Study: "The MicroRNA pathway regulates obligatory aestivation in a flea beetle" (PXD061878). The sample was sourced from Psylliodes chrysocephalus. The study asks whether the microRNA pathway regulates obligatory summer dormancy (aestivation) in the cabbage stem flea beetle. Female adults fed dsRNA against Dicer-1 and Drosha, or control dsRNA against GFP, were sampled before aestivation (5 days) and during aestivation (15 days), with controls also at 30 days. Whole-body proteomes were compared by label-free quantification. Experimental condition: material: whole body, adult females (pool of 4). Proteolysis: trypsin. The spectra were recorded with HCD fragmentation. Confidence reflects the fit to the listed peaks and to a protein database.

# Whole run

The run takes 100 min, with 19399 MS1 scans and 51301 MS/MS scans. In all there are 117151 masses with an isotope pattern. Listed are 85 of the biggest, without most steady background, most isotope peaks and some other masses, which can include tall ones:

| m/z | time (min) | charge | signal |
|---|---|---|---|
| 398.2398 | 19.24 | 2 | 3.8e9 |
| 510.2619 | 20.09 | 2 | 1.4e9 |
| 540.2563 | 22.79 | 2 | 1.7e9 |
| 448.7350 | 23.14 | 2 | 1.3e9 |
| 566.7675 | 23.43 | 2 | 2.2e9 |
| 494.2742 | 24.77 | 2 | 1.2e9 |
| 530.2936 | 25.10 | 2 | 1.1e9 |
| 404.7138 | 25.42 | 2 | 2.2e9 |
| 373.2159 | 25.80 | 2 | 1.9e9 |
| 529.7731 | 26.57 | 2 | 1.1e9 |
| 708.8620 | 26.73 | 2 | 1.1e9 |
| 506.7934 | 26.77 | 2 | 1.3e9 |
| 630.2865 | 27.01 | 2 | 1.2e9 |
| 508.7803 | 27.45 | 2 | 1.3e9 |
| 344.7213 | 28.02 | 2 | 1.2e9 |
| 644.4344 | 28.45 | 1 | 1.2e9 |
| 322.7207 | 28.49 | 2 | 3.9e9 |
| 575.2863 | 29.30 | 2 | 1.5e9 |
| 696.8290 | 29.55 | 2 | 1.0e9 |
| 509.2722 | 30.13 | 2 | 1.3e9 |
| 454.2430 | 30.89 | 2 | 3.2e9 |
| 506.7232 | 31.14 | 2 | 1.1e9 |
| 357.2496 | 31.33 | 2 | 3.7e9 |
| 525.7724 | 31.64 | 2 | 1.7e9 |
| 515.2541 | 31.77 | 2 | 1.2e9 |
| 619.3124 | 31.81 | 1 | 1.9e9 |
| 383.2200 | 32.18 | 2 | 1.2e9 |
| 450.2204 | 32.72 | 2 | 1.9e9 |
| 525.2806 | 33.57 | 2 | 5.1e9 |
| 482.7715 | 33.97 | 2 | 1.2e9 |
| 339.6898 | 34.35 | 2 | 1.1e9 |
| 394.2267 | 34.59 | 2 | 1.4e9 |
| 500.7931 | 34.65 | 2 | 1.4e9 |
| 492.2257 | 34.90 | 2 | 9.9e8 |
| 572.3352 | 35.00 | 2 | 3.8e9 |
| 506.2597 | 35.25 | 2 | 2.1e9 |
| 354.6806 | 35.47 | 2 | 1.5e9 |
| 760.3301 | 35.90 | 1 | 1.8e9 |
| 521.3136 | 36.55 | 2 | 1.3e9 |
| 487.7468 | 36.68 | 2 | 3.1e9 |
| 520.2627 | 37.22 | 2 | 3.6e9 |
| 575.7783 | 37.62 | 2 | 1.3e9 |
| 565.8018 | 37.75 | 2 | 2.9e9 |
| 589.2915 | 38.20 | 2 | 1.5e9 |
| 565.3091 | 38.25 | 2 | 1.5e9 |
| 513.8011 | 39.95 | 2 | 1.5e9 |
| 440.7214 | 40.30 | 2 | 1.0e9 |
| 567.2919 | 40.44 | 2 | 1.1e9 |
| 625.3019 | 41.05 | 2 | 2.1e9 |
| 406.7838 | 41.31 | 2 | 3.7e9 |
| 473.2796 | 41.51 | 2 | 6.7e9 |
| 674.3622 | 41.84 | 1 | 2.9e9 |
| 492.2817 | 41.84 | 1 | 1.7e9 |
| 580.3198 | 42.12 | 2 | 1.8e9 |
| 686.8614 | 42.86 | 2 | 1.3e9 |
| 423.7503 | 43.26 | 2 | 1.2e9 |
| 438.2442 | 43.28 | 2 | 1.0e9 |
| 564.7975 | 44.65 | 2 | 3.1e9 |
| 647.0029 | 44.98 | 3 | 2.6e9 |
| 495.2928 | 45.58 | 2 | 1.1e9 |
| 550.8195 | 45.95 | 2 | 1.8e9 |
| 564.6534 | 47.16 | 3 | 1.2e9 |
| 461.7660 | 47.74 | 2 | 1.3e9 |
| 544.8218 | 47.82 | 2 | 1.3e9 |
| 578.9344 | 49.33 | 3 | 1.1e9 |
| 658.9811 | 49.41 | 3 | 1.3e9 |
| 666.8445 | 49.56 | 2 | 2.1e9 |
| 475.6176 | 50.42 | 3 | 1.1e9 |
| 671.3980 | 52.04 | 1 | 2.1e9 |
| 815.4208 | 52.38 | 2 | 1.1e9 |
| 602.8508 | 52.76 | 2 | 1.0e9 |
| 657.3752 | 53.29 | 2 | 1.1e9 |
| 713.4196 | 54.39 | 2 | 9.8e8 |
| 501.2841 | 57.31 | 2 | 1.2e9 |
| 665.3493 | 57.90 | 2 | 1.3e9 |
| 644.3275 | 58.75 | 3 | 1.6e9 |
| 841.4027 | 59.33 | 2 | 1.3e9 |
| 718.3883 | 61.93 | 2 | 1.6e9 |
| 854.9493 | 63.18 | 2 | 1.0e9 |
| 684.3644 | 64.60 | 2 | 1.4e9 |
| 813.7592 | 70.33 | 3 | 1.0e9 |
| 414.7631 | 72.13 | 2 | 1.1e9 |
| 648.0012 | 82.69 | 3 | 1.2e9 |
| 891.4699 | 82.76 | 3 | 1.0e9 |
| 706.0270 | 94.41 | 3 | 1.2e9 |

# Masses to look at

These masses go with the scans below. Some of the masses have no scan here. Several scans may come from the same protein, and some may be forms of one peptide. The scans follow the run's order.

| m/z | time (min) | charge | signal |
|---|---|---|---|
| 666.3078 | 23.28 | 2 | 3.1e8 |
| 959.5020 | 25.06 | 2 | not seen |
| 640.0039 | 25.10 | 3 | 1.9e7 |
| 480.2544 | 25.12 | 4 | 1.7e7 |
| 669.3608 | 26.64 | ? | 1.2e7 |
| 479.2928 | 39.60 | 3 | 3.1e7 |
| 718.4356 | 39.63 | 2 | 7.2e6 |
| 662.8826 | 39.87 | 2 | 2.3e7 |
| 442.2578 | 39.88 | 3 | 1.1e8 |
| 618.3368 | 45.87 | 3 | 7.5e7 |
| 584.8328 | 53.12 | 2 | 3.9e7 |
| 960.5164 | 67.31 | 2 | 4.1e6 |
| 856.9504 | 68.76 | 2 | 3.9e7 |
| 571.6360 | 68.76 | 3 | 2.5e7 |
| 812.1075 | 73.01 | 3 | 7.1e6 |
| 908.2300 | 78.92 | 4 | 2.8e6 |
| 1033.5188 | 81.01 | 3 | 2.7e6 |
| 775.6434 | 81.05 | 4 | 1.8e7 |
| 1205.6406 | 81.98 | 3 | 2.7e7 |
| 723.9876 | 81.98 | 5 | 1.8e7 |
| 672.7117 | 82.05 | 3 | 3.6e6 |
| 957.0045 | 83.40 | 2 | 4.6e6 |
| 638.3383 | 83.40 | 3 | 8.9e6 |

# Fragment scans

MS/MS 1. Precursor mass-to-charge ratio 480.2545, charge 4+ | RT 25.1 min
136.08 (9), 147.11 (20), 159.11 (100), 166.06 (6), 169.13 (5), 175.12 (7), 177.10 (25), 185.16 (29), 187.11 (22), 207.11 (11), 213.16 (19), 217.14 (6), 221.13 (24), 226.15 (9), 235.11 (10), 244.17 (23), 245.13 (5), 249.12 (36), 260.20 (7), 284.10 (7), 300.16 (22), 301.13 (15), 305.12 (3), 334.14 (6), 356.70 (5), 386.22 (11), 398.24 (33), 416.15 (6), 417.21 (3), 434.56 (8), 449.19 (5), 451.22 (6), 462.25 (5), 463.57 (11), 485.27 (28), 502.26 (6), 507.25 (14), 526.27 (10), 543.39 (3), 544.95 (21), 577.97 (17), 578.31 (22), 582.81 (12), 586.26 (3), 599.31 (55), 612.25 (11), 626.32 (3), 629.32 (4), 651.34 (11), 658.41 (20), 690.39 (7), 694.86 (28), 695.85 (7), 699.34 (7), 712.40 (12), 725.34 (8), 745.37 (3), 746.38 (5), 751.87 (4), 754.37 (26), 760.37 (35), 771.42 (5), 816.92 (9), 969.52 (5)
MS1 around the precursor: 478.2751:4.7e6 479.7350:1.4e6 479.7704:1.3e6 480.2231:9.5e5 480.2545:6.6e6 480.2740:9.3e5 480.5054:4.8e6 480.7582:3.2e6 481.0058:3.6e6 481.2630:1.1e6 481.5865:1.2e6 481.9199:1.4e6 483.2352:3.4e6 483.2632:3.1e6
Candidate: SVVLMSHLGRPDGNPNPK
Conf.: 99%
Peak identities: 147.11 y1, 159.11 a2, 185.16 internal VL-CO, 187.11 b2, 213.16 internal VL, 217.14 internal LM-CO, 226.15 y2-H2O, 244.17 y2, 245.13 internal LM, 434.56 y12+++, 463.57 y13+++, 507.25 y14+++, 526.27 y10++, 544.95 y15+++, 577.97 y16+++, 578.31 y16+++ isotope, 582.81 y11++, 599.31 b6-H2O, 626.32 y6, 651.34 y12++, 694.86 y13++, 751.87 y14-NH3++, 760.37 y14++, 816.92 y15++
Likely co-fragmented peptide: YHDIGLLK [z=2] - 260.20 y2, 301.13 b2, 416.15 b3, 543.39 y5, 586.26 b5, 658.41 y6, 699.34 b6

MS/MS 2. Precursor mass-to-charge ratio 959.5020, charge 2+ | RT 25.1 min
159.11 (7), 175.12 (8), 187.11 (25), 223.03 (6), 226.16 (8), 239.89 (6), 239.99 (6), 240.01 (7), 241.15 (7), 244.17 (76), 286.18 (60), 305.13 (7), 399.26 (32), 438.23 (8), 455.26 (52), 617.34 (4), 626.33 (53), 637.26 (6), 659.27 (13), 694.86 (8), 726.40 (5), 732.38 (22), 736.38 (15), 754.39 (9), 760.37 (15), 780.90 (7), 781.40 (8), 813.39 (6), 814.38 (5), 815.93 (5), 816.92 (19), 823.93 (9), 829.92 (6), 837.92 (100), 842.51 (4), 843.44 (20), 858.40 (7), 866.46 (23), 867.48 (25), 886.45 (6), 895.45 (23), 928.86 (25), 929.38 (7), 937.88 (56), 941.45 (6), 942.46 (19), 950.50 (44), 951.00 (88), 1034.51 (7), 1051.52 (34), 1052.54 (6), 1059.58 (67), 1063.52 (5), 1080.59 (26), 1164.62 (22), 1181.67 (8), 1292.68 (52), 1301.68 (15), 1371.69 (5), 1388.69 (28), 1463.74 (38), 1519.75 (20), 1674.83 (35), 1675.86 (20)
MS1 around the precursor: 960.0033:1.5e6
The same neutral mass as scan 1, at another charge and at about the same time. Recurring here: scan 1's b2, y2, y6, y13++, y14++ and y15++.
Candidate: SVVLMSHLGRPDGNPNPK
Conf.: 99%
Peak identities: 159.11 a2, 187.11 b2, 226.16 y2-H2O, 244.17 y2, 286.18 b3, 399.26 b4, 438.23 y4-NH3, 455.26 y4, 617.34 b6, 626.33 y6, 694.86 y13++, 726.40 a7, 732.38 b14++, 736.38 b7-H2O, 754.39 b7, 760.37 y14++, 780.90 b15++, 781.40 b15++ isotope, 816.92 y15++, 837.92 b16++, 866.46 y16++, 867.48 b8, 886.45 b17++, 950.50 p-H2O++, 951.00 p-NH3++, 1034.51 y10-NH3, 1051.52 y10, 1080.59 b10, 1164.62 y11, 1292.68 b12, 1301.68 y12, 1371.69 y13-NH3, 1388.69 y13, 1463.74 b14, 1519.75 y14, 1674.83 b16

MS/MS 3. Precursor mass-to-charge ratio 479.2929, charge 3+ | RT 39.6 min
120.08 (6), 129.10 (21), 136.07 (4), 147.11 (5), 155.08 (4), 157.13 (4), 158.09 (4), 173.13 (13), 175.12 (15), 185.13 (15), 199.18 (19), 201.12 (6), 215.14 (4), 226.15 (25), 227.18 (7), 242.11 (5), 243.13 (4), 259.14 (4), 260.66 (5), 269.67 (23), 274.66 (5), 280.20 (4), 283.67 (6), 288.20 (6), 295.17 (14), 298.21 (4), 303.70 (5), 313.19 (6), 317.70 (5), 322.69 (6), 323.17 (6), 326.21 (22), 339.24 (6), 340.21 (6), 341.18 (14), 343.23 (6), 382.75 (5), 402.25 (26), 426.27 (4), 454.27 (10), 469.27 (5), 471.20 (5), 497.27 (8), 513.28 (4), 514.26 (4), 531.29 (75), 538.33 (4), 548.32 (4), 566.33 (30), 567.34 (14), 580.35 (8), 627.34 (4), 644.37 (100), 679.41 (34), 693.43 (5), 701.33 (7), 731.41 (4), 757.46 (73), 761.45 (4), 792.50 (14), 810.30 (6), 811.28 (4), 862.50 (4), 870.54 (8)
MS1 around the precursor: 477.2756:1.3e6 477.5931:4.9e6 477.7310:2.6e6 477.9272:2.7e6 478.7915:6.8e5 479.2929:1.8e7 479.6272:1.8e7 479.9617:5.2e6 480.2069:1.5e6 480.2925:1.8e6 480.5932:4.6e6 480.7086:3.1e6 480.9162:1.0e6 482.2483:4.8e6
Candidate: PKPGSVILLENLR
Conf.: 99%
Peak identities: 155.08 internal PG, 158.09 y1-NH3, 175.12 y1, 199.18 internal IL-CO, 215.14 internal LE-CO, 226.15 b2, 227.18 internal IL, 242.11 internal PGS, 243.13 internal LE, 274.66 b6-H2O++, 283.67 b6++, 288.20 y2, 322.69 y5++, 340.21 b7++, 341.18 internal PGSV, 402.25 y3, 454.27 internal PGSVI, 513.28 y4-H2O, 514.26 y4-NH3, 531.29 y4, 538.33 a6, 548.32 b6-H2O, 566.33 b6, 627.34 y5-NH3, 644.37 y5, 679.41 b7, 757.46 y6, 792.50 b8, 870.54 y7

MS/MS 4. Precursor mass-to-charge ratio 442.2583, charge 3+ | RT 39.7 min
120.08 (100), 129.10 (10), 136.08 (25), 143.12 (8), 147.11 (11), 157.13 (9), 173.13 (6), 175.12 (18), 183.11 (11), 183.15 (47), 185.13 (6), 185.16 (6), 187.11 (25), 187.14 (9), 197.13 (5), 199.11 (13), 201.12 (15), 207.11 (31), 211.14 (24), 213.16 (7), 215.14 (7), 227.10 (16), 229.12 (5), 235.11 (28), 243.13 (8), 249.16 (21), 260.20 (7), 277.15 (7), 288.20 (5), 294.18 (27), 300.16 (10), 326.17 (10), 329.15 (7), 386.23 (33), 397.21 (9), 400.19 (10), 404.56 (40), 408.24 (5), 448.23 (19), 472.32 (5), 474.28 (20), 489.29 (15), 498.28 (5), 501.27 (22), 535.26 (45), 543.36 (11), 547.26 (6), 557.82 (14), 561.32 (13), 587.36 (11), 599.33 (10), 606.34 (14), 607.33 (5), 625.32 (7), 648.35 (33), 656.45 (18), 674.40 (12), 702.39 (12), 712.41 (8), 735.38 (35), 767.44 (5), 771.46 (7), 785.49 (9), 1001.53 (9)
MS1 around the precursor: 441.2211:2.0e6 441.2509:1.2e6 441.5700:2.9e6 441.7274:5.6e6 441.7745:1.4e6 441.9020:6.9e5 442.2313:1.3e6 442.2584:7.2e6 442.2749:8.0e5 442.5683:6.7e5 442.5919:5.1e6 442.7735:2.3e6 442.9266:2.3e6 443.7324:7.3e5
Candidate: LPIDALDLGNKR
Conf.: 99%
Peak identities: 175.12 y1, 183.15 a2, 211.14 b2, 294.18 y5++, 300.16 internal IDA, 326.17 internal PID, 397.21 internal PIDA, 404.56 y11+++, 408.24 y7++, 474.28 y4, 501.27 y9++, 557.82 y10++, 587.36 y5, 606.34 y11++, 625.32 internal PIDALD, 702.39 y6, 1001.53 y9
Likely co-fragmented peptide: FSISWSR [z=2] - 235.11 b2, 448.23 y3, 535.26 y4, 648.35 y5, 735.38 y6

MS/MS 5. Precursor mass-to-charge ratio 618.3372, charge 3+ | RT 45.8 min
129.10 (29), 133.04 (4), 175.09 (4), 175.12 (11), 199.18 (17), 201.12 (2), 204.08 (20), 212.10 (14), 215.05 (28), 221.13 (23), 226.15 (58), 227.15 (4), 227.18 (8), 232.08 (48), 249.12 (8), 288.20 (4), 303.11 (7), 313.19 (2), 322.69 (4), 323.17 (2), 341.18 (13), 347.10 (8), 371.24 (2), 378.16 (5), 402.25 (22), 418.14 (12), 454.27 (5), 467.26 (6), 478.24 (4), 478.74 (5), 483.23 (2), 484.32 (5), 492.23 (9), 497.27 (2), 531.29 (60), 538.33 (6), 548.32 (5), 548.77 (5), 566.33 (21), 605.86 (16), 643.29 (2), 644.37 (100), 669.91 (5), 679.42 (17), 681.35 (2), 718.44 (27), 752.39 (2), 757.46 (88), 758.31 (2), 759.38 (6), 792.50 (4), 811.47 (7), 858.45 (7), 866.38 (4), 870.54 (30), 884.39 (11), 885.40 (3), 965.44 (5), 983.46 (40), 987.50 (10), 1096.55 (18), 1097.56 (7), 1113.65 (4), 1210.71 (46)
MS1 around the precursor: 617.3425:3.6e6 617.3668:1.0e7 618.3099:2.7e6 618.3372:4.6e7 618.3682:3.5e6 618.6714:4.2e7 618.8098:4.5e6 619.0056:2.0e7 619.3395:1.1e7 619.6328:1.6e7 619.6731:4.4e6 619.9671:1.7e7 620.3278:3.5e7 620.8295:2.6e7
Against scan 3, this peptide measures about 417.13 Da heavier. Shared peaks include that scan's y1, y2, y3, y4, y5, y5++, y6 and y7. Shifted by that mass, divided by the ion's charge: scan 3's b2 to 643.29 (b6 here), b6 to 983.46 (b10 here), b6++ to 492.23 (b10++ here), b7 to 1096.55 (b11 here), b7++ to 548.77 (b11++ here).
Candidate: AC[Carbamidomethyl]ADPKPGSVILLENLR
Conf.: 99%
Peak identities: 133.04 C(cam) immonium, 175.12 y1, 204.08 a2, 226.15 internal PK, 232.08 b2, 288.20 y2, 303.11 b3, 322.69 y5++, 341.18 internal DPK, 347.10 internal C[Carbamidomethyl]AD, 402.25 y3, 418.14 b4, 454.27 internal PGSVI, 467.26 internal PKPGS, 483.23 b10-H2O++, 492.23 b10++, 531.29 y4, 548.77 b11++, 566.33 internal PKPGSV, 605.86 y11++, 643.29 b6, 644.37 y5, 669.91 y12++, 718.44 y13++, 757.46 y6, 811.47 y15++, 866.38 b9-H2O, 870.54 y7, 884.39 b9, 965.44 b10-H2O, 983.46 b10, 1096.55 b11, 1210.71 y11

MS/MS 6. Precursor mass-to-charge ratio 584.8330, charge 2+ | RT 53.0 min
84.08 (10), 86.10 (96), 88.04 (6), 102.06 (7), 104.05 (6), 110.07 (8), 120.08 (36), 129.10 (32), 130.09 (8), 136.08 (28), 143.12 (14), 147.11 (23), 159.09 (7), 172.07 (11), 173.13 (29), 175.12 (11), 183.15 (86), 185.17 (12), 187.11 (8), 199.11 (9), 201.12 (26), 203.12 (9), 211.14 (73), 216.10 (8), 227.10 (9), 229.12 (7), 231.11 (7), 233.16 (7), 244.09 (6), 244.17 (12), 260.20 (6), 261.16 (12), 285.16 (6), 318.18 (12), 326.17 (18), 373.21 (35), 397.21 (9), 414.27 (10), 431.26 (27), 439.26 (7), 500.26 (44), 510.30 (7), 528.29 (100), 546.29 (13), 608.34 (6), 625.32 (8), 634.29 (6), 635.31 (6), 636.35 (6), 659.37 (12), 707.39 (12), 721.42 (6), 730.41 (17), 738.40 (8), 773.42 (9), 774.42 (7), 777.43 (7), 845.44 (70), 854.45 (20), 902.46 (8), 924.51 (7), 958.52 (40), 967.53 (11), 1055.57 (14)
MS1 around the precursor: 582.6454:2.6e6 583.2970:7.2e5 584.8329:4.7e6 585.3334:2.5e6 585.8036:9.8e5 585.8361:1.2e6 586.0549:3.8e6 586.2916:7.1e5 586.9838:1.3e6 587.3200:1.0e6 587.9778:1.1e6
Against scan 4, this peptide measures about 156.10 Da lighter. Recurring here: that scan's b2. Shifted by that mass, divided by the ion's charge: that scan's y4 to 318.18 (y3 here), y5 to 431.26 (y4 here), y6 to 546.29 (y5 here), y9 to 845.44 (y8 here), y11++ to 528.29 (y10++ here).
Candidate: LPIDALDLGNK
Conf.: 99%
Peak identities: 84.08 K-NH3 immonium, 86.10 L/I immonium, 88.04 D immonium, 129.10 y1-H2O, 130.09 y1-NH3, 147.11 y1, 172.07 internal GN, 183.15 a2, 201.12 internal ID-CO, 211.14 b2, 229.12 internal ID, 261.16 y2, 318.18 y3, 326.17 internal PID, 431.26 y4, 439.26 b4, 510.30 b5, 528.29 y10++, 546.29 y5, 659.37 y6, 730.41 y7, 738.40 b7, 845.44 y8, 958.52 y9, 1055.57 y10
Likely co-fragmented peptide: GLPEDIMPGIK [z=2] - 260.20 y2, 397.21 b4, 414.27 y4, 625.32 b6, 773.42 y7, 902.46 y8

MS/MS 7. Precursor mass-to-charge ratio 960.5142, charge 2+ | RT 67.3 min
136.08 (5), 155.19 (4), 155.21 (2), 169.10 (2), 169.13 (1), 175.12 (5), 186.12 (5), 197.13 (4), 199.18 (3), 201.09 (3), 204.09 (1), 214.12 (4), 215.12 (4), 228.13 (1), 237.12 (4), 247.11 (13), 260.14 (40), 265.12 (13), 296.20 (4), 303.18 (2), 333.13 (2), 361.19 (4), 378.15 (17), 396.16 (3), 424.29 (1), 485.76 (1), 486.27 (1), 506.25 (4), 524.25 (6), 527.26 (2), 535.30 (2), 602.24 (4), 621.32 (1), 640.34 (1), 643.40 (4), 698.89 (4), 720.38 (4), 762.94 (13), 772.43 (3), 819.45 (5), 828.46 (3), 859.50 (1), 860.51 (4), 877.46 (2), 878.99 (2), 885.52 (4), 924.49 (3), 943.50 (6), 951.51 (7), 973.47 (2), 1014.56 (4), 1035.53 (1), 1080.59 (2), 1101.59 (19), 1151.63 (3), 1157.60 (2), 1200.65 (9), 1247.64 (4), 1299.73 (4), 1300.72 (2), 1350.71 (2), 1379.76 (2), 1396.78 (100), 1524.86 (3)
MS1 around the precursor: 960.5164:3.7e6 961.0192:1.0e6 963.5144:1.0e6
Candidate: YTMKPVVSELENLLQR
Conf.: 99%
Peak identities: 136.08 Y immonium, 169.13 internal PV-CO, 175.12 y1, 197.13 internal PV, 228.13 internal NL, 237.12 a2, 247.11 b2-H2O, 260.14 internal MK, 265.12 b2, 296.20 internal PVV, 303.18 y2, 361.19 internal TMK, 378.15 b3-H2O, 396.16 b3, 424.29 internal KPVV, 506.25 b4-H2O, 524.25 b4, 621.32 b5, 643.40 y5, 698.89 y12++, 720.38 b6, 762.94 y13++, 772.43 y6, 819.45 b7, 828.46 y14++, 878.99 y15++, 885.52 y7, 951.51 p-H2O++, 1014.56 y8, 1035.53 b9, 1101.59 y9, 1200.65 y10, 1299.73 y11, 1379.76 y12-NH3, 1396.78 y12, 1524.86 y13

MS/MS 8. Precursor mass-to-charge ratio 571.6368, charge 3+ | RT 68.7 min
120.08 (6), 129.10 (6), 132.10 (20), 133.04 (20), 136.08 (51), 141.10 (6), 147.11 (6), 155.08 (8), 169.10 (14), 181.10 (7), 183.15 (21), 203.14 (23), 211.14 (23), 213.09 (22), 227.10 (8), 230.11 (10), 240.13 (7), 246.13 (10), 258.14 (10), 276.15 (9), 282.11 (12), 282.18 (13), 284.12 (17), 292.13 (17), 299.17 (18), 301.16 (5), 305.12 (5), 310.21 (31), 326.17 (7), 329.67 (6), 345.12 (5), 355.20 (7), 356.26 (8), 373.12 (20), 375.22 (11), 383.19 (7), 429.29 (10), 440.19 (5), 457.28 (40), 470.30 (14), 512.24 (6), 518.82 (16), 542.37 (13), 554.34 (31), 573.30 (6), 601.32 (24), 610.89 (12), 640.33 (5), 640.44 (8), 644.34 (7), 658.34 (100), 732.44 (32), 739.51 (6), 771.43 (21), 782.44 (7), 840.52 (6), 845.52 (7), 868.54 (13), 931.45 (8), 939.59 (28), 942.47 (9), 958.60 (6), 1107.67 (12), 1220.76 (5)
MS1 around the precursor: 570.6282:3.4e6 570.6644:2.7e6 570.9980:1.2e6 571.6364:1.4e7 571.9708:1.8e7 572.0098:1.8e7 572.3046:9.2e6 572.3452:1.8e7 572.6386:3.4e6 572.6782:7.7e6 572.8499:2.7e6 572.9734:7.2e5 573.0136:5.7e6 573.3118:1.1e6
Candidate: PIVFLPDC[Carbamidomethyl]IGPEVEK
Conf.: 99%
Peak identities: 120.08 F immonium, 129.10 y1-H2O, 133.04 C(cam) immonium, 147.11 y1, 183.15 a2, 211.14 b2, 258.14 y2-H2O, 276.15 y2, 284.12 internal GPE, 301.16 y5++, 310.21 b3, 326.17 internal LPD, 329.67 y6++, 373.12 internal PDC[Carbamidomethyl], 375.22 y3, 383.19 internal GPEV, 429.29 a4, 457.28 b4, 601.32 y5, 640.33 y6-H2O, 658.34 y6, 771.43 y7, 782.44 b7, 931.45 y8, 942.47 b8

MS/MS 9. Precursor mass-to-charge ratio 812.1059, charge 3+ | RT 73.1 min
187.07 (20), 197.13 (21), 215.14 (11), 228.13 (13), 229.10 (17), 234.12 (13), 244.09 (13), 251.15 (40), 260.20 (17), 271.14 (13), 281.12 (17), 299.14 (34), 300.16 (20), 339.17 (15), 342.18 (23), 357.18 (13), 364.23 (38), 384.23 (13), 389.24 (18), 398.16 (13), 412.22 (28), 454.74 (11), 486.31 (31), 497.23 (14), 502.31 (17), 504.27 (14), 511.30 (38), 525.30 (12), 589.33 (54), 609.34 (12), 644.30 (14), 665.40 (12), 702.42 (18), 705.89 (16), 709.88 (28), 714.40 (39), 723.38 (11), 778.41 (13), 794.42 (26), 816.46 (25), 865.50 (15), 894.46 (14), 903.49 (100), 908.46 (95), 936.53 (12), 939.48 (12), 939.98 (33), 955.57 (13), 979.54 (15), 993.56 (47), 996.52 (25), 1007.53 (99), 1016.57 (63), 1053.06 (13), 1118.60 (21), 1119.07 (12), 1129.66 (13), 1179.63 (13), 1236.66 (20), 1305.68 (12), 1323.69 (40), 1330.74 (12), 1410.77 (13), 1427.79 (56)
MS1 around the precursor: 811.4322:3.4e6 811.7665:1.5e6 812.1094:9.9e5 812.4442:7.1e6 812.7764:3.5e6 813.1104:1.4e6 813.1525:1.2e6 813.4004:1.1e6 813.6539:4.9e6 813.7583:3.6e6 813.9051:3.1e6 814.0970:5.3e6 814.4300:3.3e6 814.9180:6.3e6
Candidate: LHIFPDANVPSNLLSNISNQIK
Conf.: 99%
Peak identities: 187.07 internal DA, 197.13 internal VP, 228.13 internal NL, 251.15 b2, 260.20 y2, 281.12 internal PSN-H2O, 299.14 internal PSN, 364.23 b3, 412.22 internal PSNL, 454.74 b8++, 497.23 internal PDANV, 504.27 b9++, 511.30 b4, 525.30 internal PSNLL, 589.33 y5, 702.42 y6, 705.89 y13-NH3++, 709.88 b13++, 714.40 y13++, 723.38 b6, 794.42 b7, 816.46 y7, 903.49 y8, 908.46 b8, 979.54 a9, 1007.53 b9, 1016.57 y9, 1129.66 y10, 1330.74 y12, 1410.77 y13-NH3, 1427.79 y13

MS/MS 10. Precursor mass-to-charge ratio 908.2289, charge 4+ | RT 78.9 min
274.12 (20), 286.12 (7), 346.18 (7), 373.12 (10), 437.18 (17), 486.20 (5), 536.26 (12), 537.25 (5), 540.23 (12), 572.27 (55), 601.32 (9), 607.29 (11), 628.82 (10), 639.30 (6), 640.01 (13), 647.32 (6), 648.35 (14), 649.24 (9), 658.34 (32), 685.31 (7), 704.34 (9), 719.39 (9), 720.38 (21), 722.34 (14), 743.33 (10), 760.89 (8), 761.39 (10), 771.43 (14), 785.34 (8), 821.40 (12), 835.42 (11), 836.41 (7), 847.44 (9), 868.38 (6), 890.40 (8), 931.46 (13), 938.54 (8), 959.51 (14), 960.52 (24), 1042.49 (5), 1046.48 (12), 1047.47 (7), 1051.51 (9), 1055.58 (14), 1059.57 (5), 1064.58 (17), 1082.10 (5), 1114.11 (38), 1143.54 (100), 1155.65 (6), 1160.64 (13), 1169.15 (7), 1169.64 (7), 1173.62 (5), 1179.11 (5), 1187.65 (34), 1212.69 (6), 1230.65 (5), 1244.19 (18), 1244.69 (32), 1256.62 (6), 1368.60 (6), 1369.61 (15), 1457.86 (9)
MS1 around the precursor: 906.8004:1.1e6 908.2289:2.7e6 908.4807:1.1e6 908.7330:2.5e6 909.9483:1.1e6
Relative to scan 8, the neutral mass is about 1917.00 Da heavier. The peaks in common include scan 8's y5, y6, y7 and y8.
Candidate: YTM[Oxidation]KPVVSELENLLQRPIVFLPDC[Carbamidomethyl]IGPEVEK
Conf.: 99%
Peak identities: 274.12 internal C[Carbamidomethyl]I, 373.12 internal PDC[Carbamidomethyl], 486.20 internal LPDC[Carbamidomethyl], 572.27 y10++, 601.32 y5, 628.82 y11++, 640.01 b16+++, 647.32 b11++, 658.34 y6, 704.34 b12++, 760.89 b13++, 761.39 b13++ isotope, 771.43 y7, 931.46 y8, 959.51 b16++, 1046.48 y9, 1051.51 b9, 1055.58 y18++, 1064.58 b18++, 1114.11 b19++, 1143.54 y10, 1187.65 b20++, 1244.19 b21++, 1244.69 b21++ isotope, 1256.62 y11

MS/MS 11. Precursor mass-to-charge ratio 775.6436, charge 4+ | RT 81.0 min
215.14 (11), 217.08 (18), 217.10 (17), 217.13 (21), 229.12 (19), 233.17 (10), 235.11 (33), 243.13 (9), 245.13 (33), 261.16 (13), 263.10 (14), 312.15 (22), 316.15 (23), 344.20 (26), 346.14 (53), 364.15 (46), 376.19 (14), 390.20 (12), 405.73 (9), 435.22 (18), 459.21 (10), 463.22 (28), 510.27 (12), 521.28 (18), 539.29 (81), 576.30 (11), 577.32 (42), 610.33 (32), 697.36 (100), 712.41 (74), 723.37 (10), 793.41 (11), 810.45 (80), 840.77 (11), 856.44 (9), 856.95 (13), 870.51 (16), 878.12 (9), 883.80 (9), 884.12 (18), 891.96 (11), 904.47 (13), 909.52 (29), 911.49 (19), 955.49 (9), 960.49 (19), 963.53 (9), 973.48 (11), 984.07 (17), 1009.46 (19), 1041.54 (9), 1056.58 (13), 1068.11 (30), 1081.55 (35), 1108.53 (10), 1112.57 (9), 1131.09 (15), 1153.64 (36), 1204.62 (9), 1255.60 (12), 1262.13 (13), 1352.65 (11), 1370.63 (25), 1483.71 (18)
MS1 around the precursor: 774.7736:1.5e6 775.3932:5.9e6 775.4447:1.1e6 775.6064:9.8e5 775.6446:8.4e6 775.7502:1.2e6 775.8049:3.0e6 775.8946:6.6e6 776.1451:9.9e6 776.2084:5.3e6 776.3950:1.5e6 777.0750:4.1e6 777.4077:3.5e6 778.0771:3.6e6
Candidate: FSEVLDFVTDNLEHEGLPFVLSAPTGHK via the M+1 peak
Conf.: 99%
Peak identities: 215.14 internal LE-CO, 217.08 internal SE, 217.10 b2-H2O, 217.13 internal PF-CO, 229.12 internal EV, 235.11 b2, 243.13 internal LE, 245.13 internal PF, 263.10 internal DF, 316.15 internal SEV, 344.20 internal PFV, 346.14 b3-H2O, 364.15 b3, 376.19 internal LDF, 405.73 y8++, 435.22 a4, 463.22 b4, 539.29 y5, 576.30 b5, 577.32 y11++, 610.33 y6, 697.36 y7, 810.45 y8, 909.52 y9, 955.49 y26+++, 1056.58 y10, 1081.55 y20++, 1131.09 y21++, 1153.64 y11, 1204.62 y22++, 1262.13 y23++

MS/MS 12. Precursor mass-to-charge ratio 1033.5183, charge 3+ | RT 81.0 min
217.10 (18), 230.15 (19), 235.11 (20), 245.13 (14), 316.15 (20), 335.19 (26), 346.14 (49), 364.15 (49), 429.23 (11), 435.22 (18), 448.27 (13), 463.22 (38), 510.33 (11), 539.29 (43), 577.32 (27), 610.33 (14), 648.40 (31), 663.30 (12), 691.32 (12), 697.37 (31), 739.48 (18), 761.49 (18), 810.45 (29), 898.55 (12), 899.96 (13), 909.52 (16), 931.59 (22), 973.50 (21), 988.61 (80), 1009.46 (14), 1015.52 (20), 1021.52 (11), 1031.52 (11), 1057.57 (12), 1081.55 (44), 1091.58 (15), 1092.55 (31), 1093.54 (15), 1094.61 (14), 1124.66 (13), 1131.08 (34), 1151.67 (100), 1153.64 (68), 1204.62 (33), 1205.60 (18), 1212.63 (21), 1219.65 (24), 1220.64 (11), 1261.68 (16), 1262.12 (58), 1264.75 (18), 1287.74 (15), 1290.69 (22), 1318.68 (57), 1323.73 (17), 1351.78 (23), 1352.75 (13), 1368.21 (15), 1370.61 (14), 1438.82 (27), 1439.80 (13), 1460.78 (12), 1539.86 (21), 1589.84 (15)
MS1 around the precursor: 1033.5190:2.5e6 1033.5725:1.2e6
Candidate: FSEVLDFVTDNLEHEGLPFVLSAPTGHK
Conf.: 99%
Peak identities: 217.10 b2-H2O, 235.11 b2, 245.13 internal PF, 316.15 internal SEV, 346.14 b3-H2O, 364.15 b3, 429.23 internal SEVL, 435.22 a4, 463.22 b4, 539.29 y5, 577.32 y11++, 610.33 y6, 691.32 b6, 697.37 y7, 810.45 y8, 909.52 y9, 973.50 y18++, 1081.55 y20++, 1131.08 y21++, 1153.64 y11, 1204.62 y22++, 1262.12 y23++, 1318.68 y24++, 1323.73 y13, 1368.21 y25++, 1589.84 y15

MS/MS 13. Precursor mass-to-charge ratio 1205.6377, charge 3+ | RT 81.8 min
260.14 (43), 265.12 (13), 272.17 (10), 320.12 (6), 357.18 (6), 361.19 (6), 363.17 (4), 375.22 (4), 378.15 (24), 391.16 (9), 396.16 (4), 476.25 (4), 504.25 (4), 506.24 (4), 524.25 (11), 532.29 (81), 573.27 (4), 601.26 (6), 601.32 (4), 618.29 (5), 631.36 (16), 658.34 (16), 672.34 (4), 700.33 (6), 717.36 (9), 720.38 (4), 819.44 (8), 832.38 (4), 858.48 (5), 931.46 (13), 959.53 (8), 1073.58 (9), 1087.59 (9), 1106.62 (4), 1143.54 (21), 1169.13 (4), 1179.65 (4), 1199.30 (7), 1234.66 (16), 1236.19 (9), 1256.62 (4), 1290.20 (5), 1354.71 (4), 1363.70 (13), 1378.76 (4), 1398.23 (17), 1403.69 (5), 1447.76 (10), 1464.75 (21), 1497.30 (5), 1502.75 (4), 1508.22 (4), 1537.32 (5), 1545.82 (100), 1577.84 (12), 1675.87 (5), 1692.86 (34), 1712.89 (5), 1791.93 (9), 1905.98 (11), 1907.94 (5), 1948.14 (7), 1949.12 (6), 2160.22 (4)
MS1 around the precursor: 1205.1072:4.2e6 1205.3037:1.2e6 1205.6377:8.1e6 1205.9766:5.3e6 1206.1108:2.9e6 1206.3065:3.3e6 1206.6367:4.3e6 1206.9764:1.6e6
Candidate: YTMKPVVSELENLLQRPIVFLPDC[Carbamidomethyl]IGPEVEK via the M+1 peak
Conf.: 99%
Peak identities: 260.14 internal MK, 265.12 b2, 357.18 internal LEN, 361.19 internal TMK, 375.22 y3, 378.15 b3-H2O, 396.16 b3, 506.24 b4-H2O, 524.25 b4, 601.32 y5, 658.34 y6, 720.38 b6, 819.44 b7, 931.46 y8, 1073.58 y28+++, 1143.54 y10, 1169.13 y20++, 1179.65 b20++, 1199.30 p-H2O+++, 1236.19 b21++, 1256.62 y11, 1290.20 y22++, 1354.71 y23++, 1398.23 y24++, 1403.69 y12, 1447.76 y25++, 1497.30 y26++, 1502.75 y13, 1537.32 y27-NH3++, 1545.82 y27++, 1712.89 y15

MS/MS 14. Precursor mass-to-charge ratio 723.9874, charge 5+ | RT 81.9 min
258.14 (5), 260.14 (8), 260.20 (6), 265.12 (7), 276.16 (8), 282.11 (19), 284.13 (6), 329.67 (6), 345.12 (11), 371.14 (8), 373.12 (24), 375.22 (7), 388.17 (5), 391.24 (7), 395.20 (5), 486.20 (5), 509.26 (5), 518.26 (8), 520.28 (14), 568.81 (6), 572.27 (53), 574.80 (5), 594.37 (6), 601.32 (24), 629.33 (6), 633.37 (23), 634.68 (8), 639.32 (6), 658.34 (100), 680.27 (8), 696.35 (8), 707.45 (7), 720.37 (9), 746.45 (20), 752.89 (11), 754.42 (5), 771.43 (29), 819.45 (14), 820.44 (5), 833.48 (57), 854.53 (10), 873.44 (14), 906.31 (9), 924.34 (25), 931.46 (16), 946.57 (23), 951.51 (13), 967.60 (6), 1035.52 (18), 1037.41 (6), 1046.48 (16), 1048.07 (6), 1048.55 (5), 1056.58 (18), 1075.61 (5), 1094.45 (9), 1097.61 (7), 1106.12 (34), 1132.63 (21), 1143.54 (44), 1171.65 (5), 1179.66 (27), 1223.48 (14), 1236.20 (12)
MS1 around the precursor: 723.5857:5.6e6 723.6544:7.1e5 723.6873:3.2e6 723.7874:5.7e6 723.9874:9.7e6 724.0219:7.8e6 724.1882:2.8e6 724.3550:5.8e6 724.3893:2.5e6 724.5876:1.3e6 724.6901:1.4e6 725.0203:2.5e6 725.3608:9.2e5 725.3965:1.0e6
Candidate: YTMKPVVSELENLLQRPIVFLPDC[Carbamidomethyl]IGPEVEK via the M+2 peak
Conf.: 99%
Peak identities: 258.14 y2-H2O, 260.14 internal MK, 265.12 b2, 276.16 y2, 284.13 internal GPE, 329.67 y6++, 373.12 internal PDC[Carbamidomethyl], 375.22 y3, 509.26 b9-H2O++, 518.26 b9++, 572.27 y10++, 574.80 b10++, 601.32 y5, 634.68 b16+++, 639.32 b11++, 658.34 y6, 696.35 b12++, 720.37 b6, 752.89 b13++, 771.43 y7, 819.45 b7, 931.46 y8, 951.51 b16++, 1035.52 b9, 1046.48 y9, 1048.07 b18-NH3++, 1056.58 b18++, 1097.61 b19-NH3++, 1106.12 b19++, 1143.54 y10, 1179.66 b20++, 1236.20 b21++

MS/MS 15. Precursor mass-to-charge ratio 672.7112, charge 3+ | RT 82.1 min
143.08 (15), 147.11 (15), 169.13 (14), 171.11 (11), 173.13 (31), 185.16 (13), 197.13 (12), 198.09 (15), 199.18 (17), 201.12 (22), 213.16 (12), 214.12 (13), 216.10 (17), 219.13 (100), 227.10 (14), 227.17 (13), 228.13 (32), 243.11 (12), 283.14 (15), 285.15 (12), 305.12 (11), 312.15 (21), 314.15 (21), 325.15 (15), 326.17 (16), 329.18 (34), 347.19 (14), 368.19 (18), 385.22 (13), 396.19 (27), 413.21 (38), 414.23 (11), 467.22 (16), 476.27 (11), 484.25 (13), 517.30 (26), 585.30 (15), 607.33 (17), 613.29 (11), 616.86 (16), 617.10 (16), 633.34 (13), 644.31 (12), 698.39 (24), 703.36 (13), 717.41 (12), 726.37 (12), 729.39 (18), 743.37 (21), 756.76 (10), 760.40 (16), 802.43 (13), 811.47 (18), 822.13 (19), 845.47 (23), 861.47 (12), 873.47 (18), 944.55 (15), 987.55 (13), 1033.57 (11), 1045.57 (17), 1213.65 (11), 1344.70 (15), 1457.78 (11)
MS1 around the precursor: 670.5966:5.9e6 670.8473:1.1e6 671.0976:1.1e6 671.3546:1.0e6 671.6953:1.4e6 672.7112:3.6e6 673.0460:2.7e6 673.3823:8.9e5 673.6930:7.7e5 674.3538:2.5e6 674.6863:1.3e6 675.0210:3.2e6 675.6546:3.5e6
Candidate: AAGNVAYLKPEVMLLVQSL
Conf.: 99%
Peak identities: 143.08 b2, 201.12 y2-H2O, 219.13 y2, 243.11 internal AGN, 285.15 internal NVA, 314.15 b4, 326.17 internal PEV, 329.18 y3-H2O, 347.19 y3, 385.22 a5, 396.19 b5-NH3, 413.21 b5, 467.22 b6-NH3, 484.25 b6, 607.33 b12++, 729.39 b14++, 743.37 b8-NH3, 760.40 b8, 1213.65 b12, 1344.70 b13, 1457.78 b14

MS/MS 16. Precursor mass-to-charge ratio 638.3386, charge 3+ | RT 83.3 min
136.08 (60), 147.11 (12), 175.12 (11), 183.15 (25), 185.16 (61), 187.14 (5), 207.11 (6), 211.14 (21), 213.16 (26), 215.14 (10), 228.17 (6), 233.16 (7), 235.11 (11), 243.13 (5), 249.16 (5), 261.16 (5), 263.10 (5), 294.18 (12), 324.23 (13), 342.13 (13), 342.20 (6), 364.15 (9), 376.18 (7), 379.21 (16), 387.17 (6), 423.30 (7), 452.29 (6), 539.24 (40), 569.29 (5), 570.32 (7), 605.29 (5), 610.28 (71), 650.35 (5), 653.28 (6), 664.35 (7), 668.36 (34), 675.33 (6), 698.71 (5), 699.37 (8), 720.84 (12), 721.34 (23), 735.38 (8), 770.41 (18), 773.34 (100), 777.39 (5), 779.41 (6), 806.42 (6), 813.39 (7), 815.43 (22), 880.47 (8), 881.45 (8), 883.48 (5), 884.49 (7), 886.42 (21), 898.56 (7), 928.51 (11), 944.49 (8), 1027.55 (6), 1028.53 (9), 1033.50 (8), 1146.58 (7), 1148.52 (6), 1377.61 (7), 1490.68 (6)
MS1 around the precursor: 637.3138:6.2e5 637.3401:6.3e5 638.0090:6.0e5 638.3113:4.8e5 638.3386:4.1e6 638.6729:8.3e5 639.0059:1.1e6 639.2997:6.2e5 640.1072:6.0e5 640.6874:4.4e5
Candidate: VLPILGATDFLYAC[Carbamidomethyl]GFR
Conf.: 99%
Peak identities: 136.08 Y immonium, 175.12 y1, 183.15 internal LP-CO, 185.16 a2, 207.11 internal YA-CO, 211.14 internal LP, 213.16 b2, 233.16 internal FL-CO, 235.11 internal YA, 261.16 internal FL, 263.10 internal DF, 324.23 internal LPI, 364.15 internal TDF, 376.18 internal DFL, 379.21 y3, 387.17 y6++, 423.30 b4, 452.29 internal PILGA, 539.24 y4, 610.28 y5, 773.34 y6, 886.42 y7, 1033.50 y8, 1148.52 y9

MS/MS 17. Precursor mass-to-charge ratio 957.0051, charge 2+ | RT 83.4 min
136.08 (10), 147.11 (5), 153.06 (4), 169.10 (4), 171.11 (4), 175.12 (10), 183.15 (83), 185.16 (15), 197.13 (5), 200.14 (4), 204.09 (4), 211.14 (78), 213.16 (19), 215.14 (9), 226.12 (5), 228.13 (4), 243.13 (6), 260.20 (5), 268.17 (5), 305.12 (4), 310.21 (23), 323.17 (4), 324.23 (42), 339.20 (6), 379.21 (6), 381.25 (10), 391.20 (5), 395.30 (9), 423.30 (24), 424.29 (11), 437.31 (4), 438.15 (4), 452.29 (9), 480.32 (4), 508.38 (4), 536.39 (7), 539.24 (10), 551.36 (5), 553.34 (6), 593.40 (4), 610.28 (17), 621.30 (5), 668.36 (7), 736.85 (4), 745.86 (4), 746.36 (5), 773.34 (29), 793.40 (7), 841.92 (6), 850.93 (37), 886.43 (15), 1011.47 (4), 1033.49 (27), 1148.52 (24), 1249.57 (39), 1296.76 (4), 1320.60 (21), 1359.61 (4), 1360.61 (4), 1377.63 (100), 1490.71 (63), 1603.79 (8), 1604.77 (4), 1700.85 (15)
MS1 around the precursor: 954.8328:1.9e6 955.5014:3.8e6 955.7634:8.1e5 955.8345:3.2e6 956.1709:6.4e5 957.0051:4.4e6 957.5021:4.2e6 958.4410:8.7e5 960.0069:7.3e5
Same neutral mass as scan 16, in a different charge state and at about the same time. The peaks in common include that scan's y1, y3, y4, y5, y6, y7, y8 and y9.
Candidate: VLPILGATDFLYAC[Carbamidomethyl]GFR
Conf.: 99%
Peak identities: 136.08 Y immonium, 171.11 internal LG, 175.12 y1, 183.15 internal LP-CO, 185.16 a2, 211.14 internal LP, 213.16 b2, 310.21 b3, 324.23 internal LPI, 379.21 y3, 381.25 internal PILG, 395.30 a4, 423.30 b4, 437.31 internal LPIL, 452.29 internal PILGA, 508.38 a5, 536.39 b5, 539.24 y4, 553.34 internal PILGAT, 593.40 b6, 610.28 y5, 736.85 y13-H2O++, 745.86 y13++, 746.36 y13++ isotope, 773.34 y6, 793.40 y14-H2O++, 841.92 y15-H2O++, 850.93 y15++, 886.43 y7, 1033.49 y8, 1148.52 y9, 1249.57 y10, 1320.60 y11, 1359.61 y12-H2O, 1360.61 y12-H2O isotope, 1377.63 y12, 1490.71 y13, 1603.79 y14, 1700.85 y15

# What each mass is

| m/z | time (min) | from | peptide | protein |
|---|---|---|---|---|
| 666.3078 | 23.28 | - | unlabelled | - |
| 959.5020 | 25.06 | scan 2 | SVVLMSHLGRPDGNPNPK | Phosphoglycerate kinase (A0A9P0D9P9) |
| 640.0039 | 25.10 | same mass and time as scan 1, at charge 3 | SVVLMSHLGRPDGNPNPK | Phosphoglycerate kinase (A0A9P0D9P9) |
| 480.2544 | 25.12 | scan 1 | SVVLMSHLGRPDGNPNPK | Phosphoglycerate kinase (A0A9P0D9P9) |
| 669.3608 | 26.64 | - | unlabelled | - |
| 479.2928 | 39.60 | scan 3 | PKPGSVILLENLR | Phosphoglycerate kinase (A0A9P0D9P9) |
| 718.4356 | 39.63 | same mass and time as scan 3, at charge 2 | PKPGSVILLENLR | Phosphoglycerate kinase (A0A9P0D9P9) |
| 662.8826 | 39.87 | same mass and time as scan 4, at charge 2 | LPIDALDLGNKR | Phosphoglycerate kinase (A0A9P0D9P9) |
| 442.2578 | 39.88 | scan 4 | LPIDALDLGNKR | Phosphoglycerate kinase (A0A9P0D9P9) |
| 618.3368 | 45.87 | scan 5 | AC[Carbamidomethyl]ADPKPGSVILLENLR | Phosphoglycerate kinase (A0A9P0D9P9) |
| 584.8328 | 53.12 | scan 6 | LPIDALDLGNK | Phosphoglycerate kinase (A0A9P0D9P9) |
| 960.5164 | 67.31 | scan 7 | YTMKPVVSELENLLQR | Phosphoglycerate kinase (A0A9P0D9P9) |
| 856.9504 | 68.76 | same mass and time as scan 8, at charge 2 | PIVFLPDC[Carbamidomethyl]IGPEVEK | Phosphoglycerate kinase (A0A9P0D9P9) |
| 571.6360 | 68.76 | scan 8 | PIVFLPDC[Carbamidomethyl]IGPEVEK | Phosphoglycerate kinase (A0A9P0D9P9) |
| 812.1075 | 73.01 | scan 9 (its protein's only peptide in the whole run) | LHIFPDANVPSNLLSNISNQIK | 39S ribosomal protein L13, mitochondrial (A0A9P0CY92) (rests on one peptide) |
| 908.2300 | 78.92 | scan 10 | YTM[Oxidation]KPVVSELENLLQRPIVFLPDC[Carbamidomethyl]IGPEVEK | Phosphoglycerate kinase (A0A9P0D9P9) |
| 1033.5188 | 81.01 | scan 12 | FSEVLDFVTDNLEHEGLPFVLSAPTGHK | UBX domain-containing protein (A0A9P0CUS4) |
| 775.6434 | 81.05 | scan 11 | FSEVLDFVTDNLEHEGLPFVLSAPTGHK via the M+1 peak | UBX domain-containing protein (A0A9P0CUS4) |
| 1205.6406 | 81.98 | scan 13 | YTMKPVVSELENLLQRPIVFLPDC[Carbamidomethyl]IGPEVEK via the M+1 peak | Phosphoglycerate kinase (A0A9P0D9P9) |
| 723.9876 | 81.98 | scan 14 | YTMKPVVSELENLLQRPIVFLPDC[Carbamidomethyl]IGPEVEK via the M+2 peak | Phosphoglycerate kinase (A0A9P0D9P9) |
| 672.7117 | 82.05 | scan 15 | AAGNVAYLKPEVMLLVQSL | UBX domain-containing protein (A0A9P0CUS4) |
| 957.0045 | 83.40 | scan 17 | VLPILGATDFLYAC[Carbamidomethyl]GFR | UBX domain-containing protein (A0A9P0CUS4) |
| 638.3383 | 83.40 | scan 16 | VLPILGATDFLYAC[Carbamidomethyl]GFR | UBX domain-containing protein (A0A9P0CUS4) |

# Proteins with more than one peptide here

- Scans 1, 2, 3, 4, 5, 6, 7, 8, 10, 13 and 14: 8 peptides of Phosphoglycerate kinase (PSYICH_LOCUS11783, A0A9P0D9P9). These scans cover residues 35-46 and 85-150 of its 444 residues.
- Scans 11, 12, 15, 16 and 17: 3 peptides of UBX domain-containing protein (PSYICH_LOCUS8379, A0A9P0CUS4). These scans cover residues 211-227, 360-387 and 422-440 of its 440 residues.